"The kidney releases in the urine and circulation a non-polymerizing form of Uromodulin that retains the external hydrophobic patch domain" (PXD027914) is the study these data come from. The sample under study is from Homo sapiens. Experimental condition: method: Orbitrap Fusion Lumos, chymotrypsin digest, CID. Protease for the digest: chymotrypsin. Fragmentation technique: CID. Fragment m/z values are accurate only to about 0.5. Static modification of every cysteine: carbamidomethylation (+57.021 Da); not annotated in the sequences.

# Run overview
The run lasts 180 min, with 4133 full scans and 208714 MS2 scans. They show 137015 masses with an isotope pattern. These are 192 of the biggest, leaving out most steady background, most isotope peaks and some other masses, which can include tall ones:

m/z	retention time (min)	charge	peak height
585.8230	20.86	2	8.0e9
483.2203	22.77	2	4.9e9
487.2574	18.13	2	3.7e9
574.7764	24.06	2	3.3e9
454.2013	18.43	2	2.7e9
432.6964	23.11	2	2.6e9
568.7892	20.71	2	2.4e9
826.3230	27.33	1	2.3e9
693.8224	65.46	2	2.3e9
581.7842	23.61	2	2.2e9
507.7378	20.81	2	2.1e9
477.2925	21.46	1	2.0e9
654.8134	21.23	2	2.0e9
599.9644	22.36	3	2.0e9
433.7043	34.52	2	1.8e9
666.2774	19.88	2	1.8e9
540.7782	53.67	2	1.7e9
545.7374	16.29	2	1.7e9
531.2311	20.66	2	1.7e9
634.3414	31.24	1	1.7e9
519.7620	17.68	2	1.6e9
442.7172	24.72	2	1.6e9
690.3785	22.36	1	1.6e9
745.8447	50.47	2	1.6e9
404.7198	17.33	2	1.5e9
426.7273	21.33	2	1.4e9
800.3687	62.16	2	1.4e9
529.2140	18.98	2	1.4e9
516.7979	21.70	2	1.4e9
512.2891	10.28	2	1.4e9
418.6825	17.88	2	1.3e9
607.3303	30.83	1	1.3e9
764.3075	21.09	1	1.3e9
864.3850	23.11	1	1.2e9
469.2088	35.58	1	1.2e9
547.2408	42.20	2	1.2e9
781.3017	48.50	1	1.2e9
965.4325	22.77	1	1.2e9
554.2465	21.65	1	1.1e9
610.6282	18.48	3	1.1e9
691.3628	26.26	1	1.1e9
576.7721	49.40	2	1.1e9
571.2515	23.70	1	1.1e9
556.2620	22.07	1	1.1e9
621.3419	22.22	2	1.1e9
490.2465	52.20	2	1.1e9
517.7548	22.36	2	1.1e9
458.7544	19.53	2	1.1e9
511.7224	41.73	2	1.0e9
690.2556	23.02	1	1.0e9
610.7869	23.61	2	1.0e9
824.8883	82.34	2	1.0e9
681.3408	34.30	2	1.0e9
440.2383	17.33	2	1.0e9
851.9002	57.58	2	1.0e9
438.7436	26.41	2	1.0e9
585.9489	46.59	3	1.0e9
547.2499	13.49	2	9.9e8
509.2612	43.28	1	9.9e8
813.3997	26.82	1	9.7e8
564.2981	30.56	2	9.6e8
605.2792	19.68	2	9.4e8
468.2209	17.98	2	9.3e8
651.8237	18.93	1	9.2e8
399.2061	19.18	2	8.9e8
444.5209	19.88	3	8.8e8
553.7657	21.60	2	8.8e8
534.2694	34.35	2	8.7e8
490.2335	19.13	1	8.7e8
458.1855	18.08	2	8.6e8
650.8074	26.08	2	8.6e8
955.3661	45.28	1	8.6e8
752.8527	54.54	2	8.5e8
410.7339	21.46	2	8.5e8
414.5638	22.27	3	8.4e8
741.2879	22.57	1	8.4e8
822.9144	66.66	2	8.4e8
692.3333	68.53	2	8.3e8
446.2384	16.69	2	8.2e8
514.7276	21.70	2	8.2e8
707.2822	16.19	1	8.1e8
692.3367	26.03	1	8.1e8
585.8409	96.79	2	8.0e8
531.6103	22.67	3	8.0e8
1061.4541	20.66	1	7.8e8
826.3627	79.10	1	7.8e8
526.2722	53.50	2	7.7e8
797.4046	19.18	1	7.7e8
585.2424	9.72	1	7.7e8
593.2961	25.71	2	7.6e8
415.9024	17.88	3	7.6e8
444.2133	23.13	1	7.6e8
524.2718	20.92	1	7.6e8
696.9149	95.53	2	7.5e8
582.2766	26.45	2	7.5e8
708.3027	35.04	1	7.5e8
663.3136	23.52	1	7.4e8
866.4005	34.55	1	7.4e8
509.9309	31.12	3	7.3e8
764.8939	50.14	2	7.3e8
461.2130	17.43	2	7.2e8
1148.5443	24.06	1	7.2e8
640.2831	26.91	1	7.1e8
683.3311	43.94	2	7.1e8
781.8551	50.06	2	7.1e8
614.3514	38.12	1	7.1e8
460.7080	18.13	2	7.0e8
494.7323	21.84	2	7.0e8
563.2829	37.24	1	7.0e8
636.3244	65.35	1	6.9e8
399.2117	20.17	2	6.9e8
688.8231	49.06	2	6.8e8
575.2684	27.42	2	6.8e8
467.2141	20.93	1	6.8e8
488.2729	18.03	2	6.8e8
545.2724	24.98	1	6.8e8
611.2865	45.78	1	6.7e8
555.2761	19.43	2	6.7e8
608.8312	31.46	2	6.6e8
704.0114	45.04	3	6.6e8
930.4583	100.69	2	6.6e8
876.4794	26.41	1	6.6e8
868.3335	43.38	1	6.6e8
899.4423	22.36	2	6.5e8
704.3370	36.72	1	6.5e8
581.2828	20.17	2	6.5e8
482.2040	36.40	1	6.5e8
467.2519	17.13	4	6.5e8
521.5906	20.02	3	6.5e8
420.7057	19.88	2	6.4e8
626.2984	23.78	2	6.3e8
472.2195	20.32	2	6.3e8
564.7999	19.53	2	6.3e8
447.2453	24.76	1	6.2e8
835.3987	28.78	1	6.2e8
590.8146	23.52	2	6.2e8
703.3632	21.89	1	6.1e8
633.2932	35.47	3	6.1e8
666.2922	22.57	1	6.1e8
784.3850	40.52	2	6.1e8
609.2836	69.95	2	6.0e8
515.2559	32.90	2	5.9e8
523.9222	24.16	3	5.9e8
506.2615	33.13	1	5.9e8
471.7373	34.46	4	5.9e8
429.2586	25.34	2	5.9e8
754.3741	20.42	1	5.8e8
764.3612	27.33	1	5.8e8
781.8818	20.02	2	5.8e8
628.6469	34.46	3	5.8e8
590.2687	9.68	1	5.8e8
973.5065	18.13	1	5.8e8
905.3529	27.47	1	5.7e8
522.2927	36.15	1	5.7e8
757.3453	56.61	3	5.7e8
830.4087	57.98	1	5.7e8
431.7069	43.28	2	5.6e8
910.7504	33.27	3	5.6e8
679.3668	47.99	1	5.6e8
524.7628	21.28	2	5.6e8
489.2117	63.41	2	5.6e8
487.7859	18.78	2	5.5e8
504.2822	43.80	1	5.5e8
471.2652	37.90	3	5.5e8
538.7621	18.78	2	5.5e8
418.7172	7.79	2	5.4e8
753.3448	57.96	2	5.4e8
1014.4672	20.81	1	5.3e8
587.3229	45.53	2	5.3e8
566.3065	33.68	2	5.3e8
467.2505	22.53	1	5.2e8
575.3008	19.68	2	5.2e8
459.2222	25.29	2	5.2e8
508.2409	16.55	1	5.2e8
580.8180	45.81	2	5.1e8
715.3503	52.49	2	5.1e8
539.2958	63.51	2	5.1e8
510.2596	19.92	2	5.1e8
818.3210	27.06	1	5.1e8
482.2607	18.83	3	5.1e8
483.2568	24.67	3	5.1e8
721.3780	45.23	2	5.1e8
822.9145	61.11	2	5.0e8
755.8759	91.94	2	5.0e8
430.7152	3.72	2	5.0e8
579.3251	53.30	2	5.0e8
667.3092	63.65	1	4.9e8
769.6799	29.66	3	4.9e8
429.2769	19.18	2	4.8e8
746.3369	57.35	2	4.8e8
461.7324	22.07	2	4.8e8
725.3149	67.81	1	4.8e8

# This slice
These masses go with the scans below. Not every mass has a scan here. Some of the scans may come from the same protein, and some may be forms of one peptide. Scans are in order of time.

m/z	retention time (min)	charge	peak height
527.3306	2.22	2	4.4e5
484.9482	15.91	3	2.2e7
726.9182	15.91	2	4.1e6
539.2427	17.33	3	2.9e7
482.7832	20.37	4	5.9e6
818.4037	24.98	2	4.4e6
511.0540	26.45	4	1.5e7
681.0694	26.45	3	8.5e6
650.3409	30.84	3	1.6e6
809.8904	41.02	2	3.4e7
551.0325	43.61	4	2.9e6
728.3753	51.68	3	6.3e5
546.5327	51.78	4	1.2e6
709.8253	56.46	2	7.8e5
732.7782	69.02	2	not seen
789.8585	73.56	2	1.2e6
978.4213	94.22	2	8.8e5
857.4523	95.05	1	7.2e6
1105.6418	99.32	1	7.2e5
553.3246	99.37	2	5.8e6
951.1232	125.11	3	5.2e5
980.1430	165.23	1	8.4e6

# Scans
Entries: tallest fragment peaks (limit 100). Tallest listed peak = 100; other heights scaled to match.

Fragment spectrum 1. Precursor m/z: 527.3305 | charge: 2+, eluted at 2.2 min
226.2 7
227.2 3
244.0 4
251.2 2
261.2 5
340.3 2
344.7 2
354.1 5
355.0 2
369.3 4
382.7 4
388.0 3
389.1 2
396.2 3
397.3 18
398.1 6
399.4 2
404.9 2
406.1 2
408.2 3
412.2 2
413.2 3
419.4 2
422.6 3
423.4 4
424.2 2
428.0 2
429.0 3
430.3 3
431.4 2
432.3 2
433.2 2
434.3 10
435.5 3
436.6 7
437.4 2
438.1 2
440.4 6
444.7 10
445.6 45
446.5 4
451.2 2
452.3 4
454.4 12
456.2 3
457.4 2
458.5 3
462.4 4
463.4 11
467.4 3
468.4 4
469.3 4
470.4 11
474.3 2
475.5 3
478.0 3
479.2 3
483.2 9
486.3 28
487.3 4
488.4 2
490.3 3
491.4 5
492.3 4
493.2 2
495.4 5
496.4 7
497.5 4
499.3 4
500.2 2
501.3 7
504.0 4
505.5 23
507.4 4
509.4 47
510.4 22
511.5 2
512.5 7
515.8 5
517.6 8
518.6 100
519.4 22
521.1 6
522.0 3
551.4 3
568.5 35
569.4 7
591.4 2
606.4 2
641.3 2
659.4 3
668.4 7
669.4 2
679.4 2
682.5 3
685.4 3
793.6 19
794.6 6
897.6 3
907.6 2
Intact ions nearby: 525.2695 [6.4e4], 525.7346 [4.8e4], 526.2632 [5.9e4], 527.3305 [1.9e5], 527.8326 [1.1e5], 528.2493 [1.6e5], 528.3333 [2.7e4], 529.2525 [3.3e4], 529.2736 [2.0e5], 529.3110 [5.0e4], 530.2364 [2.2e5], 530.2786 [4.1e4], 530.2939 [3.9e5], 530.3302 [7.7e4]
Marked peaks:
261.2: y2
486.3: y4
685.4: y6
897.6: y8
369.3: b3
440.4: b4
568.5: b5
793.6: b7
397.3: b7²⁺
907.6: b8
454.4: b8²⁺
551.4: b5-NH3
518.6: p-H2O²⁺
487.3: y4 iso1
569.4: b5 iso1
794.6: b7 iso1
Ranking:
  RVIAKPKNQ, 0.99
Protein: Nectin-2 (NECTIN2, Q92692)

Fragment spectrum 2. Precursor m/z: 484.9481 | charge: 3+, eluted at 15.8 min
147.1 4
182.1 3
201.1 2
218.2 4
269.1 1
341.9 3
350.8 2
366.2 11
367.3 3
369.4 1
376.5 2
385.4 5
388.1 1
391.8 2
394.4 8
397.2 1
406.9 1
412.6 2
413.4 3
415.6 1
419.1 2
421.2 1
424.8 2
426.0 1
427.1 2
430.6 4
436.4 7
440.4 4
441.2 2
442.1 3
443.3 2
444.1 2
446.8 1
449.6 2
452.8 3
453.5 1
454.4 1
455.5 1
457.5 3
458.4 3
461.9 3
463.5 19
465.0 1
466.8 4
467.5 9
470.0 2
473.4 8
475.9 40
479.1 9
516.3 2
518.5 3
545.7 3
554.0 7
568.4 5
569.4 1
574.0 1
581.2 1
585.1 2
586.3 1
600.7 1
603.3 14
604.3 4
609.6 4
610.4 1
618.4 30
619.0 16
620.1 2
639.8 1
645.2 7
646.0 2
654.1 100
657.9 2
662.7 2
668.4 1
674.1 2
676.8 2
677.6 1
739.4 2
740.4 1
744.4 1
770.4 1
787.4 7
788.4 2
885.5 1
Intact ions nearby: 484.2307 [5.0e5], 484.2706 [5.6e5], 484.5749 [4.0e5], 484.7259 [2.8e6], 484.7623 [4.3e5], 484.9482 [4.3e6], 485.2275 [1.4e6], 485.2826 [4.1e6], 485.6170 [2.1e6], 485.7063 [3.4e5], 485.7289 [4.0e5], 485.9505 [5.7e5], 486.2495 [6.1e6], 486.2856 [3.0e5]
Compared with scan 1, the neutral mass is about 399.18 Da heavier. Recurring here: scan 1's b4 and b5. Shifted by that mass, divided by the ion's charge: scan 1's b8²⁺ to 654.1 (b12²⁺ here).
Marked peaks:
147.1: y1
218.2: y2
440.4: b4
568.4: b5
518.5: b9²⁺
554.0: b10²⁺
618.4: b11²⁺
654.1: b12²⁺
479.1: p-H2O³⁺
569.4: b5 iso1
Ranking:
  RVIAKPKNQAEAQ, 0.99
Protein: Nectin-2 (NECTIN2, Q92692)

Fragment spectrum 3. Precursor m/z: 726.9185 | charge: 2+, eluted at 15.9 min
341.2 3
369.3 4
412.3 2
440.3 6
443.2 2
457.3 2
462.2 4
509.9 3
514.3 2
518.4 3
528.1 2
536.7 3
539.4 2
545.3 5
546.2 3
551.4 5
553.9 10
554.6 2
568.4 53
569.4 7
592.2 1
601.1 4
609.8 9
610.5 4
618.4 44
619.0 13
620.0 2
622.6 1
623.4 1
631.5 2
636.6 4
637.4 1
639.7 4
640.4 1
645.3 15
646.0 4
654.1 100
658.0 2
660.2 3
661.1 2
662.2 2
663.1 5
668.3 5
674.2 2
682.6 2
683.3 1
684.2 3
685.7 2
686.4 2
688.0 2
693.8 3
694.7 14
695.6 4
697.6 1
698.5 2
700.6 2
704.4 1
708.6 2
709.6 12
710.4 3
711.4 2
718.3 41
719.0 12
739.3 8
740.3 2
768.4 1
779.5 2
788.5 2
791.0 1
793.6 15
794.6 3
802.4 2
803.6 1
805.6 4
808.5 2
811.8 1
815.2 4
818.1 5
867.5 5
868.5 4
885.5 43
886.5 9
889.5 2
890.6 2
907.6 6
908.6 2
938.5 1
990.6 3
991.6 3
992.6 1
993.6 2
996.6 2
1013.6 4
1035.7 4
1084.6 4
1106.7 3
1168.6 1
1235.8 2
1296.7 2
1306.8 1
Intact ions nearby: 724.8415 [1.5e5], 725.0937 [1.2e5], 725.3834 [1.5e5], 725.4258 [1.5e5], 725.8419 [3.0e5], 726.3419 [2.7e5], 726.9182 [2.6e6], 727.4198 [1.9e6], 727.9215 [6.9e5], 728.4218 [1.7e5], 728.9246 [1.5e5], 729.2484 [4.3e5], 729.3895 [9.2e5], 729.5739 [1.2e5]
The same neutral mass as scan 2, at another charge and at about the same time. Shared peaks include that scan's b4, b5, b10²⁺, b11²⁺ and b12²⁺.
Marked peaks:
546.2: y5
788.5: y7
885.5: y8
1013.6: y9
1084.6: y10
369.3: b3
440.3: b4
568.4: b5
793.6: b7
907.6: b8
1035.7: b9
1106.7: b10
553.9: b10²⁺
618.4: b11²⁺
654.1: b12²⁺
867.5: y8-H2O
551.4: b5-NH3
341.2: a3
412.3: a4
718.3: p-H2O²⁺
569.4: b5 iso1
794.6: b7 iso1
886.5: y8 iso1
908.6: b8 iso1
Ranking:
  RVIAKPKNQAEAQ, 0.99
Protein: Nectin-2 (NECTIN2, Q92692)

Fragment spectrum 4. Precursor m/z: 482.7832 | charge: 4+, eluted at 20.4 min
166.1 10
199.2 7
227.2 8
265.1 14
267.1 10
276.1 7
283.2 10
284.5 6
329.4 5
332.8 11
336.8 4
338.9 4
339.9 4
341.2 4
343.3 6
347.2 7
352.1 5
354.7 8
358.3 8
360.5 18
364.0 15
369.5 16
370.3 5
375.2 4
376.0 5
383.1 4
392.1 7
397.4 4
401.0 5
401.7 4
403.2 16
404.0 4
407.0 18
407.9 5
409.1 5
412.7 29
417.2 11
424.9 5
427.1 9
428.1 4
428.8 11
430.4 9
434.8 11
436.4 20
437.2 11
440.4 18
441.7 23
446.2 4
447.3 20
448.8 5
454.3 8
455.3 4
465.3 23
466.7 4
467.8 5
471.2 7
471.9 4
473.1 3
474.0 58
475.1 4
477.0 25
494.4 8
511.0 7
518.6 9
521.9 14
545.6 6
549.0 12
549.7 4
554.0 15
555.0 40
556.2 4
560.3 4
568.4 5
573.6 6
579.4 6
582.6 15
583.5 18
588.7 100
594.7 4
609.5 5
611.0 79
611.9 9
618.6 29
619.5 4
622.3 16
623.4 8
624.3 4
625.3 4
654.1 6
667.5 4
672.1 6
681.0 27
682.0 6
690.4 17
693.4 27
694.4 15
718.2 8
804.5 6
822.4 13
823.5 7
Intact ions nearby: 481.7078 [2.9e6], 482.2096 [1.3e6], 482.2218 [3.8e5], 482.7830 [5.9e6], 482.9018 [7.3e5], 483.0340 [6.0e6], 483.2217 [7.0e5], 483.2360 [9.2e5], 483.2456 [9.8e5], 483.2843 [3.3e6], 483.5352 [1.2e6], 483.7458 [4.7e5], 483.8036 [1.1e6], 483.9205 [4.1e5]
Relative to scan 2, this peptide measures about 475.28 Da heavier. Shared peaks include scan 2's b4, b9²⁺, b10²⁺ and b11²⁺. Shifted by that mass: that scan's y1 to 622.3 (y5 here), y2 to 693.4 (y6 here).
Marked peaks:
166.1: y1
267.1: y2
494.4: y4
622.3: y5
693.4: y6
822.4: y7
447.3: y8²⁺
681.0: y12²⁺
440.4: b4
518.6: b9²⁺
554.0: b10²⁺
618.6: b11²⁺
718.2: b13²⁺
555.0: b15³⁺
588.7: b16³⁺
454.3: b8²⁺ or y12³⁺
623.4: y5 iso1
694.4: y6 iso1
823.5: y7 iso1
Ranking:
  RVIAKPKNQAEAQKVTF, 0.99
Protein: Nectin-2 (NECTIN2, Q92692)

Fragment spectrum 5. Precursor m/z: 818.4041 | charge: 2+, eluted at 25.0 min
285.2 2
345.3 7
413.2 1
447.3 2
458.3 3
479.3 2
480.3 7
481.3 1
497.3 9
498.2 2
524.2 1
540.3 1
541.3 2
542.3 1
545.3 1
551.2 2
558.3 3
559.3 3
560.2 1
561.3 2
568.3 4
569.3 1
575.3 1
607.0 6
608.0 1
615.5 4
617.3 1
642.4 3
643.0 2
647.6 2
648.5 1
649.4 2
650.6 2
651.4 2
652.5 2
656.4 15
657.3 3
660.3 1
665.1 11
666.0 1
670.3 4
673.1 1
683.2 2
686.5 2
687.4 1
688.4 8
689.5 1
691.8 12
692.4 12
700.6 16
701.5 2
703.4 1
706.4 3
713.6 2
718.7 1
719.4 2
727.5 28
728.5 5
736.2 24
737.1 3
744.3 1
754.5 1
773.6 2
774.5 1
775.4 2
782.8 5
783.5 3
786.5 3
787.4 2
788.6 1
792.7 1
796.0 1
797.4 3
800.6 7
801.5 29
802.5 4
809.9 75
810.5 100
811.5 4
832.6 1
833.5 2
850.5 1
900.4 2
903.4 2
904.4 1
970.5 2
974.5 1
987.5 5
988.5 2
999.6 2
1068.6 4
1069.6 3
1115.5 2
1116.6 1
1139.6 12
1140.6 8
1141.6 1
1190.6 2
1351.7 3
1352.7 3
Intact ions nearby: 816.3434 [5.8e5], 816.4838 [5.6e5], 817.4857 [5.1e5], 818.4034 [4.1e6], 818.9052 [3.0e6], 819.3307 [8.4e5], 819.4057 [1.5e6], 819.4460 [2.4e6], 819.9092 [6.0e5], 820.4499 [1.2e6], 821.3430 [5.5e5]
Marked peaks:
786.5: y7
1068.6: y10
1139.6: y11
1351.7: y13
497.3: b4
568.3: b5
987.5: b9
665.1: b12²⁺
700.6: b13²⁺
736.2: b14²⁺
480.3: b4-NH3
719.4: b7-NH3
833.5: b8-NH3
809.9: p-H2O²⁺
481.3: b4-NH3 iso1
498.2: b4 iso1
569.3: b5 iso1
787.4: y7 iso1
988.5: b9 iso1
1069.6: y10 iso1
1140.6: y11 iso1
1352.7: y13 iso1
Ranking:
  QRPDAPANHQNVAAF, 0.99
Protein: Nectin-2 (NECTIN2, Q92692)

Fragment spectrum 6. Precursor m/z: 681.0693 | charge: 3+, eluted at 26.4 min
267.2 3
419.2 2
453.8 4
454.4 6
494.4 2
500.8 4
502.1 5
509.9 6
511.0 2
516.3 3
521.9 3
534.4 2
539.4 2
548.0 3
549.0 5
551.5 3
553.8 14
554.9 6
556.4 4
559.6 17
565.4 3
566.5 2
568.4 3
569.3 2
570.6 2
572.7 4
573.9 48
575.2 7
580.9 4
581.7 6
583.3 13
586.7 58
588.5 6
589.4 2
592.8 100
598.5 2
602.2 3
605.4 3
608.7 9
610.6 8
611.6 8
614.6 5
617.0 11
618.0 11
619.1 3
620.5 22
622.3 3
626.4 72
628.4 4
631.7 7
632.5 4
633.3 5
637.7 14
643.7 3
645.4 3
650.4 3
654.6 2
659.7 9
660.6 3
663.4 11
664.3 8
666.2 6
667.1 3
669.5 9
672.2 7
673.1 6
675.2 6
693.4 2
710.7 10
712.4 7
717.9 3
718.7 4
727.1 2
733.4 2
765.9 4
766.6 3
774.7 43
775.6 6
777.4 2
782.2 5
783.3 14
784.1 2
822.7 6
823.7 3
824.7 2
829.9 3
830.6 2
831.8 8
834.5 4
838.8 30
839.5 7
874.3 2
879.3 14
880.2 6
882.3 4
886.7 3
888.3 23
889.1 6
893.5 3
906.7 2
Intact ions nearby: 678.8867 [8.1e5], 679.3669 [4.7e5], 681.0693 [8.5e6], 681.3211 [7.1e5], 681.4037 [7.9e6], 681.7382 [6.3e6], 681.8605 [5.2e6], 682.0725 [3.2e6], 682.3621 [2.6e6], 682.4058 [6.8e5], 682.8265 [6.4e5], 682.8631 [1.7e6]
Relative to scan 4, this peptide measures about 113.08 Da heavier. The peaks in common include that scan's y2, y4, y5 and y6. Shifted by that mass, divided by the ion's charge: that scan's b13²⁺ to 774.7 (b14²⁺ here), b15³⁺ to 592.8 (b16³⁺ here), b16³⁺ to 626.4 (b17³⁺ here).
Marked peaks:
267.2: y2
494.4: y4
622.3: y5
693.4: y6
893.5: y8
906.7: b8
710.7: b13²⁺
774.7: b14²⁺
838.8: b15²⁺
888.3: b16²⁺
592.8: b16³⁺
626.4: b17³⁺
663.4: b6-H2O
559.6: b15³⁺ or y10-H2O²⁺
Ranking:
  LRVIAKPKNQAEAQKVTF, 0.99
Protein: Nectin-2 (NECTIN2, Q92692)

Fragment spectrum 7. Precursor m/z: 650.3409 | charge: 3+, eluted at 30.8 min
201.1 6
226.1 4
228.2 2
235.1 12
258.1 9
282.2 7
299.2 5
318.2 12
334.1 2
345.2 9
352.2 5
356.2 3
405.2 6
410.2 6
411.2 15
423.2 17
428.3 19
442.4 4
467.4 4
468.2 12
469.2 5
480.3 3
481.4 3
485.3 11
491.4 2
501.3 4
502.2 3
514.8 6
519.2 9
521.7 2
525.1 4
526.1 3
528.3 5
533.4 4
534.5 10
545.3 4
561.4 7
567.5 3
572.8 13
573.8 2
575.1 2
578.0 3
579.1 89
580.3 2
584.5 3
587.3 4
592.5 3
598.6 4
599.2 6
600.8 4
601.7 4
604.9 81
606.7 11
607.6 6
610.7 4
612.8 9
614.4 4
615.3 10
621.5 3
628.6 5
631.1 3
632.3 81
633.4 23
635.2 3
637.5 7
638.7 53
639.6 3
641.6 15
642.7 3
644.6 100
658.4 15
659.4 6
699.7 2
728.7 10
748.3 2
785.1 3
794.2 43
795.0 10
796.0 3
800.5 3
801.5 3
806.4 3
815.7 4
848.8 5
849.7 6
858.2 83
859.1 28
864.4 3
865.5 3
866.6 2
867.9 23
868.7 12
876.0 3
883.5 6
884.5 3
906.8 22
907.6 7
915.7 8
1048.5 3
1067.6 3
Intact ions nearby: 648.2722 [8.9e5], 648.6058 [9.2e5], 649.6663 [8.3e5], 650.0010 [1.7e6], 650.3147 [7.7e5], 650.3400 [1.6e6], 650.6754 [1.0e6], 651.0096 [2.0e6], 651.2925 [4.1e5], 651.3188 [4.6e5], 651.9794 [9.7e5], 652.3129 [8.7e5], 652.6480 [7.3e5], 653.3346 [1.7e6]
Marked peaks:
561.4: y5
658.4: y6
883.5: y8
1067.6: y10
534.5: y10²⁺
728.7: y14²⁺
794.2: y15²⁺
858.2: y16²⁺
906.8: y17²⁺
604.9: y17³⁺
235.1: b2
606.7: b17³⁺
345.2: b3-H2O
644.6: p-H2O³⁺
659.4: y6 iso1
884.5: y8 iso1
Ranking:
  HPKMGPSFPSPKPGSERL, 0.99
Protein: Nectin-2 (NECTIN2, Q92692)

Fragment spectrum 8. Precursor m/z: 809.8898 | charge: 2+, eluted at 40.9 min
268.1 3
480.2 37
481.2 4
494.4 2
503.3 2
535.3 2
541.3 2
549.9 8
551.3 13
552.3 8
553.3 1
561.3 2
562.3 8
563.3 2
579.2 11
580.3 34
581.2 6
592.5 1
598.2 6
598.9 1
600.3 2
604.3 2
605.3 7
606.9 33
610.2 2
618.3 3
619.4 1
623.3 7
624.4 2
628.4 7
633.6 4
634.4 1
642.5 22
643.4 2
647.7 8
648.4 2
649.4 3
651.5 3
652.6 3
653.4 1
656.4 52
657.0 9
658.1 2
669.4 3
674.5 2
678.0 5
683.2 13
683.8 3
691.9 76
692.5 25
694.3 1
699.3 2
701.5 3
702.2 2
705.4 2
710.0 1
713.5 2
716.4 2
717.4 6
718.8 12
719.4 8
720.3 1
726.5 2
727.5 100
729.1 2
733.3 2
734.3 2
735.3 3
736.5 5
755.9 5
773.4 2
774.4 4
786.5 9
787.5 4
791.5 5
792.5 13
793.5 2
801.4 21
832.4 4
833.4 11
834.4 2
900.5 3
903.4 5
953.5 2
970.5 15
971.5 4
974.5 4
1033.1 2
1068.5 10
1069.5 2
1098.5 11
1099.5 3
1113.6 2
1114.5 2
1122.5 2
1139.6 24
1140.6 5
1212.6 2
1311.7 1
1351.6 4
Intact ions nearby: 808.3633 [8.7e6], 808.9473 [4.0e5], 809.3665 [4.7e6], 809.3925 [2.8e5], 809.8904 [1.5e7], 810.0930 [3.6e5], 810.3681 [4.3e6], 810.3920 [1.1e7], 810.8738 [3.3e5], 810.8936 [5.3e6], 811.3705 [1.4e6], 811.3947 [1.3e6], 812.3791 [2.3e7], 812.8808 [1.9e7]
Against scan 5, this peptide measures about 17.03 Da lighter. Recurring here: that scan's y7, y10, y11 and y13. Shifted by that mass, divided by the ion's charge: scan 5's b4 to 480.2, b5 to 551.3, b9 to 970.5, b12²⁺ to 656.4, b13²⁺ to 691.9.
Marked peaks:
649.4: y6
786.5: y7
900.5: y8
1068.5: y10
1139.6: y11
1351.6: y13
268.1: b2
480.2: b4
551.3: b5
648.4: b6
719.4: b7
833.4: b8
970.5: b9
1098.5: b10
549.9: b10²⁺
1212.6: b11
606.9: b11²⁺
1311.7: b12
656.4: b12²⁺
691.9: b13²⁺
727.5: b14²⁺
503.3: y5-H2O
1122.5: y11-NH3
481.2: b4 iso1
720.3: b7 iso1
787.5: y7 iso1
834.4: b8 iso1
1069.5: y10 iso1
1099.5: b10 iso1
1140.6: y11 iso1
Ranking:
  (-17.03)-QRPDAPANHQNVAAF, 0.99
Protein: Nectin-2 (NECTIN2, Q92692)

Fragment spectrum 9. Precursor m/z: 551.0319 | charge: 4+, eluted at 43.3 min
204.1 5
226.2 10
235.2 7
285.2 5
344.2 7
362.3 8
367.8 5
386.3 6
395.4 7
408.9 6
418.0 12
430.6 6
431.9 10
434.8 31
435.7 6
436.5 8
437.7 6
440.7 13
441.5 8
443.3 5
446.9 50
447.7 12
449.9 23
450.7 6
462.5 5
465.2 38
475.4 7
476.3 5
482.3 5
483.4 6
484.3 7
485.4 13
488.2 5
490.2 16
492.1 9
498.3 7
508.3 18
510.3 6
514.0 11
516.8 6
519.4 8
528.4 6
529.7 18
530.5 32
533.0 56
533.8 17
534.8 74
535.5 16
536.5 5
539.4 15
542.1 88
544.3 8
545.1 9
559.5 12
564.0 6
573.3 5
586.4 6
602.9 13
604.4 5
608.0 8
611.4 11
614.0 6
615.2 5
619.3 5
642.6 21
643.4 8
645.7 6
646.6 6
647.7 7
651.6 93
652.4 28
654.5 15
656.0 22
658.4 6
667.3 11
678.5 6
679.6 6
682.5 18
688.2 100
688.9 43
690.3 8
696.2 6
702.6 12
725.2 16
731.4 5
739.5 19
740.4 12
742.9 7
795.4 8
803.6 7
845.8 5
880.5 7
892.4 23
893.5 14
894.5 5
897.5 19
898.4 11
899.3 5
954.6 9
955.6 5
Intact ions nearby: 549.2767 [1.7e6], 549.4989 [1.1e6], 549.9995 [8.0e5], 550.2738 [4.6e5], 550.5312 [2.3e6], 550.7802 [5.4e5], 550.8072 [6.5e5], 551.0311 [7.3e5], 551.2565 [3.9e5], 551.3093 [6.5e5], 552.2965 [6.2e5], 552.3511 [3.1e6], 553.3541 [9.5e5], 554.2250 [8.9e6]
Marked peaks:
795.4: y7
892.4: y8
446.9: y8²⁺
559.5: y10²⁺
602.9: y11²⁺
434.8: y12³⁺
725.2: y13²⁺
545.1: y15³⁺
656.0: y18³⁺
688.2: y19³⁺
510.3: b4
449.9: b8²⁺
542.1: b10²⁺
654.5: b12²⁺
533.0: b10-H2O²⁺
651.6: y12²⁺ or y5
893.5: y8 iso1
Ranking:
  HPKM(+15.99)GPSFPSPKPGSERLSF selected as M+2, 0.95
Protein: Nectin-2 (NECTIN2, Q92692)

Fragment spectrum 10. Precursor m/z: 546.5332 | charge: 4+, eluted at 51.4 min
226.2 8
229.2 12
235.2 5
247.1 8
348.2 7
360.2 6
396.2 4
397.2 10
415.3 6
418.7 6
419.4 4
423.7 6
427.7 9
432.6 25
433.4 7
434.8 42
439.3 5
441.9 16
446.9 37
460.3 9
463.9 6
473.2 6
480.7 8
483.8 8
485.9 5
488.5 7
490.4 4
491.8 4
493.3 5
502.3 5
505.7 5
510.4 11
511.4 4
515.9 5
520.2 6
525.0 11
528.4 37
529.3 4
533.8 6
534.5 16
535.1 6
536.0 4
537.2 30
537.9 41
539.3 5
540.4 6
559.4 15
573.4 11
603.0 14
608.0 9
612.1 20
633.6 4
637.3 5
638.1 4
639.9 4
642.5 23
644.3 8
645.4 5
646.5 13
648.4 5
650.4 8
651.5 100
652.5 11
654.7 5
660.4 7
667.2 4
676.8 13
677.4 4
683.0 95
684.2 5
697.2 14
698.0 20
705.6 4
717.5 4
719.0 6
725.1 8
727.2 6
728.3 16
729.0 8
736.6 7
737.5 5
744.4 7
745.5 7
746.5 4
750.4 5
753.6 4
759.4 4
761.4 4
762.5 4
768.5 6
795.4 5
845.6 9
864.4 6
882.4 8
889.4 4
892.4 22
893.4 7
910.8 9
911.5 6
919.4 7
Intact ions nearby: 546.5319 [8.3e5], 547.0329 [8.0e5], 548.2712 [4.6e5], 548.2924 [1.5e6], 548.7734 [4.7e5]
Against scan 7, this peptide measures about 234.10 Da heavier. Moved by the same mass, divided by the ion's charge: scan 7's y5 to 795.4 (y7 here), y6 to 892.4 (y8 here), y14²⁺ to 845.6 (y16²⁺ here), y15²⁺ to 910.8 (y17²⁺ here), y17³⁺ to 683.0 (y19³⁺ here).
Marked peaks:
795.4: y7
892.4: y8
446.9: y8²⁺
559.4: y10²⁺
603.0: y11²⁺
434.8: y12³⁺
483.8: y13³⁺
845.6: y16²⁺
910.8: y17²⁺
683.0: y19³⁺
648.4: b6
882.4: b8
441.9: b8²⁺
646.5: b12²⁺
525.0: b10-H2O²⁺
573.4: b11-H2O²⁺
651.5: y12²⁺ or y5
893.4: y8 iso1
Ranking:
  HPKMGPSFPSPKPGSERLSF, 0.99
Protein: Nectin-2 (NECTIN2, Q92692)

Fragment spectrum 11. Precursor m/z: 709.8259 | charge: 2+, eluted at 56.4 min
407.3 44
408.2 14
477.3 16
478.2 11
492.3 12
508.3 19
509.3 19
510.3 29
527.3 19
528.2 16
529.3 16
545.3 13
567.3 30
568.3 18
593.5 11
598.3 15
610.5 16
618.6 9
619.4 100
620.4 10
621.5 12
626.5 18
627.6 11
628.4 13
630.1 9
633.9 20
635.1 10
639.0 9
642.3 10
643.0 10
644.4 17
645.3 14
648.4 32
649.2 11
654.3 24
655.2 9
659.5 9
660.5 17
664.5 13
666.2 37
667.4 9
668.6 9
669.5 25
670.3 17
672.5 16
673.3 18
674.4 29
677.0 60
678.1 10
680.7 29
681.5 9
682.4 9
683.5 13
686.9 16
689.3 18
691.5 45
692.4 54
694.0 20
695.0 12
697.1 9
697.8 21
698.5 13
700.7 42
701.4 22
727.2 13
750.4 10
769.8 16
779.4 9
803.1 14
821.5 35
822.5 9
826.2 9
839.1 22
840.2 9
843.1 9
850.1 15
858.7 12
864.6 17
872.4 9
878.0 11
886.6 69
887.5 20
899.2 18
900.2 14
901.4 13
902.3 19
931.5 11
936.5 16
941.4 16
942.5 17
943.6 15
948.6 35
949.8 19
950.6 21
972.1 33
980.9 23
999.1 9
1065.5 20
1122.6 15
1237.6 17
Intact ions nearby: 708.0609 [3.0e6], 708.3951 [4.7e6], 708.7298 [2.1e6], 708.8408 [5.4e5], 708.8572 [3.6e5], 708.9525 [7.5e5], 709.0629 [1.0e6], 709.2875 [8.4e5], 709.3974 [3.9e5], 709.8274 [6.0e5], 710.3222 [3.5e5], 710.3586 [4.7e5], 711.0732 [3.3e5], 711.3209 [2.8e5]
Marked peaks:
598.3: y5
727.2: y6
826.2: y7
492.3: b5
692.4: b7
821.5: b8
936.5: b9
1065.5: b10
1122.6: b11
1237.6: b12
619.4: b12²⁺
674.4: b7-H2O or y12²⁺
700.7: p-H2O²⁺
822.5: b8 iso1
Ranking:
  ALHGLTVEDEGN(+0.98)Y, 0.98
Protein: Nectin-2 (NECTIN2, Q92692)

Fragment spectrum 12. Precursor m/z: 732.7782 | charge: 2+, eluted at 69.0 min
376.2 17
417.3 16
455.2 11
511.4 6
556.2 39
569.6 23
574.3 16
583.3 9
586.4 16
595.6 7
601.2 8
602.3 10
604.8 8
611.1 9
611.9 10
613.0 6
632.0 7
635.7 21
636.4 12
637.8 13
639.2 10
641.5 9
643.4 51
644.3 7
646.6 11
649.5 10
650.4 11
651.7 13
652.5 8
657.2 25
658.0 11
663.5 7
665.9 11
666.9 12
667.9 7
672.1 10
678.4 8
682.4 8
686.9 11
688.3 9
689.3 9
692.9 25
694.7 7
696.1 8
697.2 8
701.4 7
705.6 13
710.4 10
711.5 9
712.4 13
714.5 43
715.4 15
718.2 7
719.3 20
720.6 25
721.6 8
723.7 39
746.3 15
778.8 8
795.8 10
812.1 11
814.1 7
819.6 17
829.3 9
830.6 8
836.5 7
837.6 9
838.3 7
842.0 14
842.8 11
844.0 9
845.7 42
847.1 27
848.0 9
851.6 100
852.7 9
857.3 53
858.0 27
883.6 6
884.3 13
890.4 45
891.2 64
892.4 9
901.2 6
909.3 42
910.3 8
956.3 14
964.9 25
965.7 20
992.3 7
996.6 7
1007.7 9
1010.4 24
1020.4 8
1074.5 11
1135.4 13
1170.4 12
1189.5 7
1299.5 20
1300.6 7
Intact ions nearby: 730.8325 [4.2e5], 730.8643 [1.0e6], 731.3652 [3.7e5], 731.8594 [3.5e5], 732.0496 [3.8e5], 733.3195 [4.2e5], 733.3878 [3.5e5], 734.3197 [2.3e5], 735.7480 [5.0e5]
Marked peaks:
455.2: y3
556.2: y4
719.3: y5
891.2: y7
1020.4: y8
1135.4: y9
574.3: b5
746.3: b7
909.3: b8
1010.4: b9
1170.4: b10
1299.5: b11
701.4: y5-H2O
992.3: b9-H2O
417.3: a4
718.2: a7
723.7: p-H2O²⁺
910.3: b8 iso1
1300.6: b11 iso1
Ranking:
  TVEDEGN(+0.98)YTCEF, 0.95
Protein: Nectin-2 (NECTIN2, Q92692)

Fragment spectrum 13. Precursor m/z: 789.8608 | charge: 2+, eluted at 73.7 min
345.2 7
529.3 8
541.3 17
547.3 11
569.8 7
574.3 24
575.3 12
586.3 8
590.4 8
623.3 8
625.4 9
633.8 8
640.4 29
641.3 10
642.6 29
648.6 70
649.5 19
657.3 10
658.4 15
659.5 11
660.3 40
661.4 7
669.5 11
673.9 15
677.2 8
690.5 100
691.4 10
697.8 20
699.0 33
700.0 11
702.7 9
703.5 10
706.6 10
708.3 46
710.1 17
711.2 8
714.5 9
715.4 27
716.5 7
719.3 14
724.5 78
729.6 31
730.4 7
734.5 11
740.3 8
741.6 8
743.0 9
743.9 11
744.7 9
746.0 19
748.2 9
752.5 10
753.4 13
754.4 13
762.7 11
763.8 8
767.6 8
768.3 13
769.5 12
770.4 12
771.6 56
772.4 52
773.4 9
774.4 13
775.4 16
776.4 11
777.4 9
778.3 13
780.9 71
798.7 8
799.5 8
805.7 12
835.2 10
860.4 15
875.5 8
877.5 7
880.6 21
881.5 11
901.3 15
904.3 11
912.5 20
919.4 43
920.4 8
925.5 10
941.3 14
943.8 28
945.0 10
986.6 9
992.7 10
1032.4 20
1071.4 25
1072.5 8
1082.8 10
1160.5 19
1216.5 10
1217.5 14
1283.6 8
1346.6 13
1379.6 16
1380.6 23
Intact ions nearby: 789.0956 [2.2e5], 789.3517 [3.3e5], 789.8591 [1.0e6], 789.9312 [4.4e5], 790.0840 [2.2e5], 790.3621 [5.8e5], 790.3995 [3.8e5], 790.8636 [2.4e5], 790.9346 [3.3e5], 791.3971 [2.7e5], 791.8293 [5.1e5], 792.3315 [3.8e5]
Marked peaks:
547.3: y5
660.3: y6
860.4: y8
590.4: b6
719.3: b7
919.4: b9
1032.4: b10
1160.5: b11
1346.6: b13
529.3: y5-H2O
901.3: b9-H2O
780.9: p-H2O²⁺
661.4: y6 iso1
920.4: b9 iso1
Ranking:
  STGQDTEAELQDATL, 0.90
Protein: Nectin-2 (NECTIN2, Q92692)

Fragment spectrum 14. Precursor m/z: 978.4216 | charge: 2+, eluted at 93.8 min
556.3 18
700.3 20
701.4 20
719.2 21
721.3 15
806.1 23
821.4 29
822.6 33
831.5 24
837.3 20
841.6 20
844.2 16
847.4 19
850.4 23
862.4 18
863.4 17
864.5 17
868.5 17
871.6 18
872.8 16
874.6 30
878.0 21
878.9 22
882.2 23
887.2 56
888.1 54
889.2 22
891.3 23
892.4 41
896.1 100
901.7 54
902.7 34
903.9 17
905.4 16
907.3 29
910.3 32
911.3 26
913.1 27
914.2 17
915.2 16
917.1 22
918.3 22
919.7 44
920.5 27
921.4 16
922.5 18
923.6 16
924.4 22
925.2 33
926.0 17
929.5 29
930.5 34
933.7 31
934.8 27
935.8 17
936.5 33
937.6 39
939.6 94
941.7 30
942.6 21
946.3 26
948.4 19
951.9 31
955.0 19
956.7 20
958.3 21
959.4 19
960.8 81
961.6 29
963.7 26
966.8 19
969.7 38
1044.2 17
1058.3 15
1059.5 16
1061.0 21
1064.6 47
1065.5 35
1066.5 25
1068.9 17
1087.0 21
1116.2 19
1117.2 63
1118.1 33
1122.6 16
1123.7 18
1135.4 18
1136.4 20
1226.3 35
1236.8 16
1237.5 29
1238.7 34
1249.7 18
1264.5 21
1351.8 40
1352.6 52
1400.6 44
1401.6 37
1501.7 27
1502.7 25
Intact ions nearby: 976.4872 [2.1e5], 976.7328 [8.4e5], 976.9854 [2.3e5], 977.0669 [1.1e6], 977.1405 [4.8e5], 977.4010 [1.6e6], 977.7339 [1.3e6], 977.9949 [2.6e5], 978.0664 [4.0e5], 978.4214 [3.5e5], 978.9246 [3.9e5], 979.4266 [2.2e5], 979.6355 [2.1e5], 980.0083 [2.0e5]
Against scan 12, this peptide measures about 491.29 Da heavier. The peaks in common include that scan's y4, y5, y7 and y9. Shifted by that mass: that scan's b7 to 1237.5 (b12 here), b8 to 1400.6 (b13 here), b9 to 1501.7 (b14 here).
Marked peaks:
556.3: y4
719.2: y5
891.3: y7
1135.4: y9
1264.5: y10
821.4: b8
936.5: b9
1122.6: b11
1237.5: b12
1400.6: b13
1501.7: b14
896.1: b16²⁺
969.7: p-H2O²⁺
1401.6: b13 iso1
1502.7: b14 iso1
Ranking:
  ALHGLTVEDEGN(+0.98)YTCEF, 0.95
Protein: Nectin-2 (NECTIN2, Q92692)

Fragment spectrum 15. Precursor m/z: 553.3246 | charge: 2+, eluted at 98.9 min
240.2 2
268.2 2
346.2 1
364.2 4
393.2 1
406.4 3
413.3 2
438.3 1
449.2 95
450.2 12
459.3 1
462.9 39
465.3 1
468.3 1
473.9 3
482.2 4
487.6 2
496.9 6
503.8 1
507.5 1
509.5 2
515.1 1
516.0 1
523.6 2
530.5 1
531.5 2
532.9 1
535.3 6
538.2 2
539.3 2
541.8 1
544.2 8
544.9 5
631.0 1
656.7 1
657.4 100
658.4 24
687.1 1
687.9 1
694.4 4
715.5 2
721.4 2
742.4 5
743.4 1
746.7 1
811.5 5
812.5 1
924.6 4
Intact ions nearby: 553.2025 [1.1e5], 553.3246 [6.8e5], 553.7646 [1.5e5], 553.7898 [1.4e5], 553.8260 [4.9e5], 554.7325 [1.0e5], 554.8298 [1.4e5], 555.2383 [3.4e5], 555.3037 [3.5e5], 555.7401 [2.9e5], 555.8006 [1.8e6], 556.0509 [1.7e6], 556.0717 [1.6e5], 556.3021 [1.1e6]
Marked peaks:
449.2: y4
742.4: y7
364.2: b3
657.4: b6
811.5: b8
406.4: b8²⁺
924.6: b9
462.9: b9²⁺
450.2: y4 iso1
658.4: b6 iso1
743.4: y7 iso1
812.5: b8 iso1
Ranking:
  HLLPPVPGLY, 0.90
Protein: Nectin-2 (NECTIN2, Q92692)

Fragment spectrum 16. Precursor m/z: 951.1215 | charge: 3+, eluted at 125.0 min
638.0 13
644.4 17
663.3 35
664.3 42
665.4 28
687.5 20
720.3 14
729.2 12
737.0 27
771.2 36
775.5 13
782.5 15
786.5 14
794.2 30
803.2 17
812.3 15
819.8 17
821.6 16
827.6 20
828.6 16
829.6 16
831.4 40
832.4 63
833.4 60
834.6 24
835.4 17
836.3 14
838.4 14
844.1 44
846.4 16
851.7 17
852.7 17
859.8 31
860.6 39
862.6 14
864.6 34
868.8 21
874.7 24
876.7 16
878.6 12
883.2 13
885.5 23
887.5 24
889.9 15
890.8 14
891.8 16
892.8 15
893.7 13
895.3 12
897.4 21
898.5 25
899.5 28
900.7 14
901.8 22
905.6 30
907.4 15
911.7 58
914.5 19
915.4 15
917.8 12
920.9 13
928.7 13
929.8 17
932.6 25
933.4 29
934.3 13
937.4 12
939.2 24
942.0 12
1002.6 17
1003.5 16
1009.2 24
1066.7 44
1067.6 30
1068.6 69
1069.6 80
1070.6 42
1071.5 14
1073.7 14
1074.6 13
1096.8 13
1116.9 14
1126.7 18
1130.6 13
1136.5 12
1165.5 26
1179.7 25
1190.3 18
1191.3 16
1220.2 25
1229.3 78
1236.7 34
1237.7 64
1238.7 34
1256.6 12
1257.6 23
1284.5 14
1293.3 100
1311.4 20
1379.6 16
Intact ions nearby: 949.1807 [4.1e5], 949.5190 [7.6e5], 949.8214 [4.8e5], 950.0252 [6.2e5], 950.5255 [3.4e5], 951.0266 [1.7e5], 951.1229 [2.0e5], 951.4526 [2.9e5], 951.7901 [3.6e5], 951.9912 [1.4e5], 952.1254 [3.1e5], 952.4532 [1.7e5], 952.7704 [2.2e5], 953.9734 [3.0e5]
Marked peaks:
720.3: y6
1165.5: y10
1379.6: y12
914.5: b8
687.5: b12²⁺
737.0: b13²⁺
844.1: b15²⁺
887.5: b16²⁺
1009.2: b18²⁺
1066.7: b19²⁺
1179.7: b21²⁺
1229.3: b22²⁺
1293.3: b23²⁺
1256.6: b11-H2O
Ranking:
  MISRTPEVTCVVVDVSQDDPEVQFT, 0.99

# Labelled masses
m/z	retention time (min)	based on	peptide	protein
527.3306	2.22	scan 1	RVIAKPKNQ	NECTIN2
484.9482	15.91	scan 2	RVIAKPKNQAEAQ	NECTIN2
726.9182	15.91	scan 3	RVIAKPKNQAEAQ	NECTIN2
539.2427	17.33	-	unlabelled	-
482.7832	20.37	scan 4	RVIAKPKNQAEAQKVTF	NECTIN2
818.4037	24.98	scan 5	QRPDAPANHQNVAAF	NECTIN2
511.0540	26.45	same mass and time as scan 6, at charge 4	LRVIAKPKNQAEAQKVTF	NECTIN2
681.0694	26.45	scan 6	LRVIAKPKNQAEAQKVTF	NECTIN2
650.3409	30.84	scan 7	HPKMGPSFPSPKPGSERL	NECTIN2
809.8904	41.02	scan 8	(-17.03)-QRPDAPANHQNVAAF	NECTIN2
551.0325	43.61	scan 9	HPKM(+15.99)GPSFPSPKPGSERLSF selected as M+2	NECTIN2
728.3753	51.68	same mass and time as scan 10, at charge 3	HPKMGPSFPSPKPGSERLSF	NECTIN2
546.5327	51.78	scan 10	HPKMGPSFPSPKPGSERLSF	NECTIN2
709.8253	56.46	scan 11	ALHGLTVEDEGN(+0.98)Y	NECTIN2
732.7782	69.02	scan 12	TVEDEGN(+0.98)YTCEF	NECTIN2
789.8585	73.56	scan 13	STGQDTEAELQDATL	NECTIN2
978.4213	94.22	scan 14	ALHGLTVEDEGN(+0.98)YTCEF	NECTIN2
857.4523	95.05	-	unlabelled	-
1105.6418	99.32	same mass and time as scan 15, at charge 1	HLLPPVPGLY	NECTIN2
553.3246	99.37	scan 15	HLLPPVPGLY	NECTIN2
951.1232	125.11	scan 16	MISRTPEVTCVVVDVSQDDPEVQFT	-
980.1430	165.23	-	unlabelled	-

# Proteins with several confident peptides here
- Scans 1, 2, 3, 4, 5, 6, 7, 8, 9, 10, 11, 12, 13, 14 and 15: 12 peptides of Nectin-2 (NECTIN2, Q92692). These scans cover residues 55-64, 71-105, 111-142 and 156-173 of its 538 residues.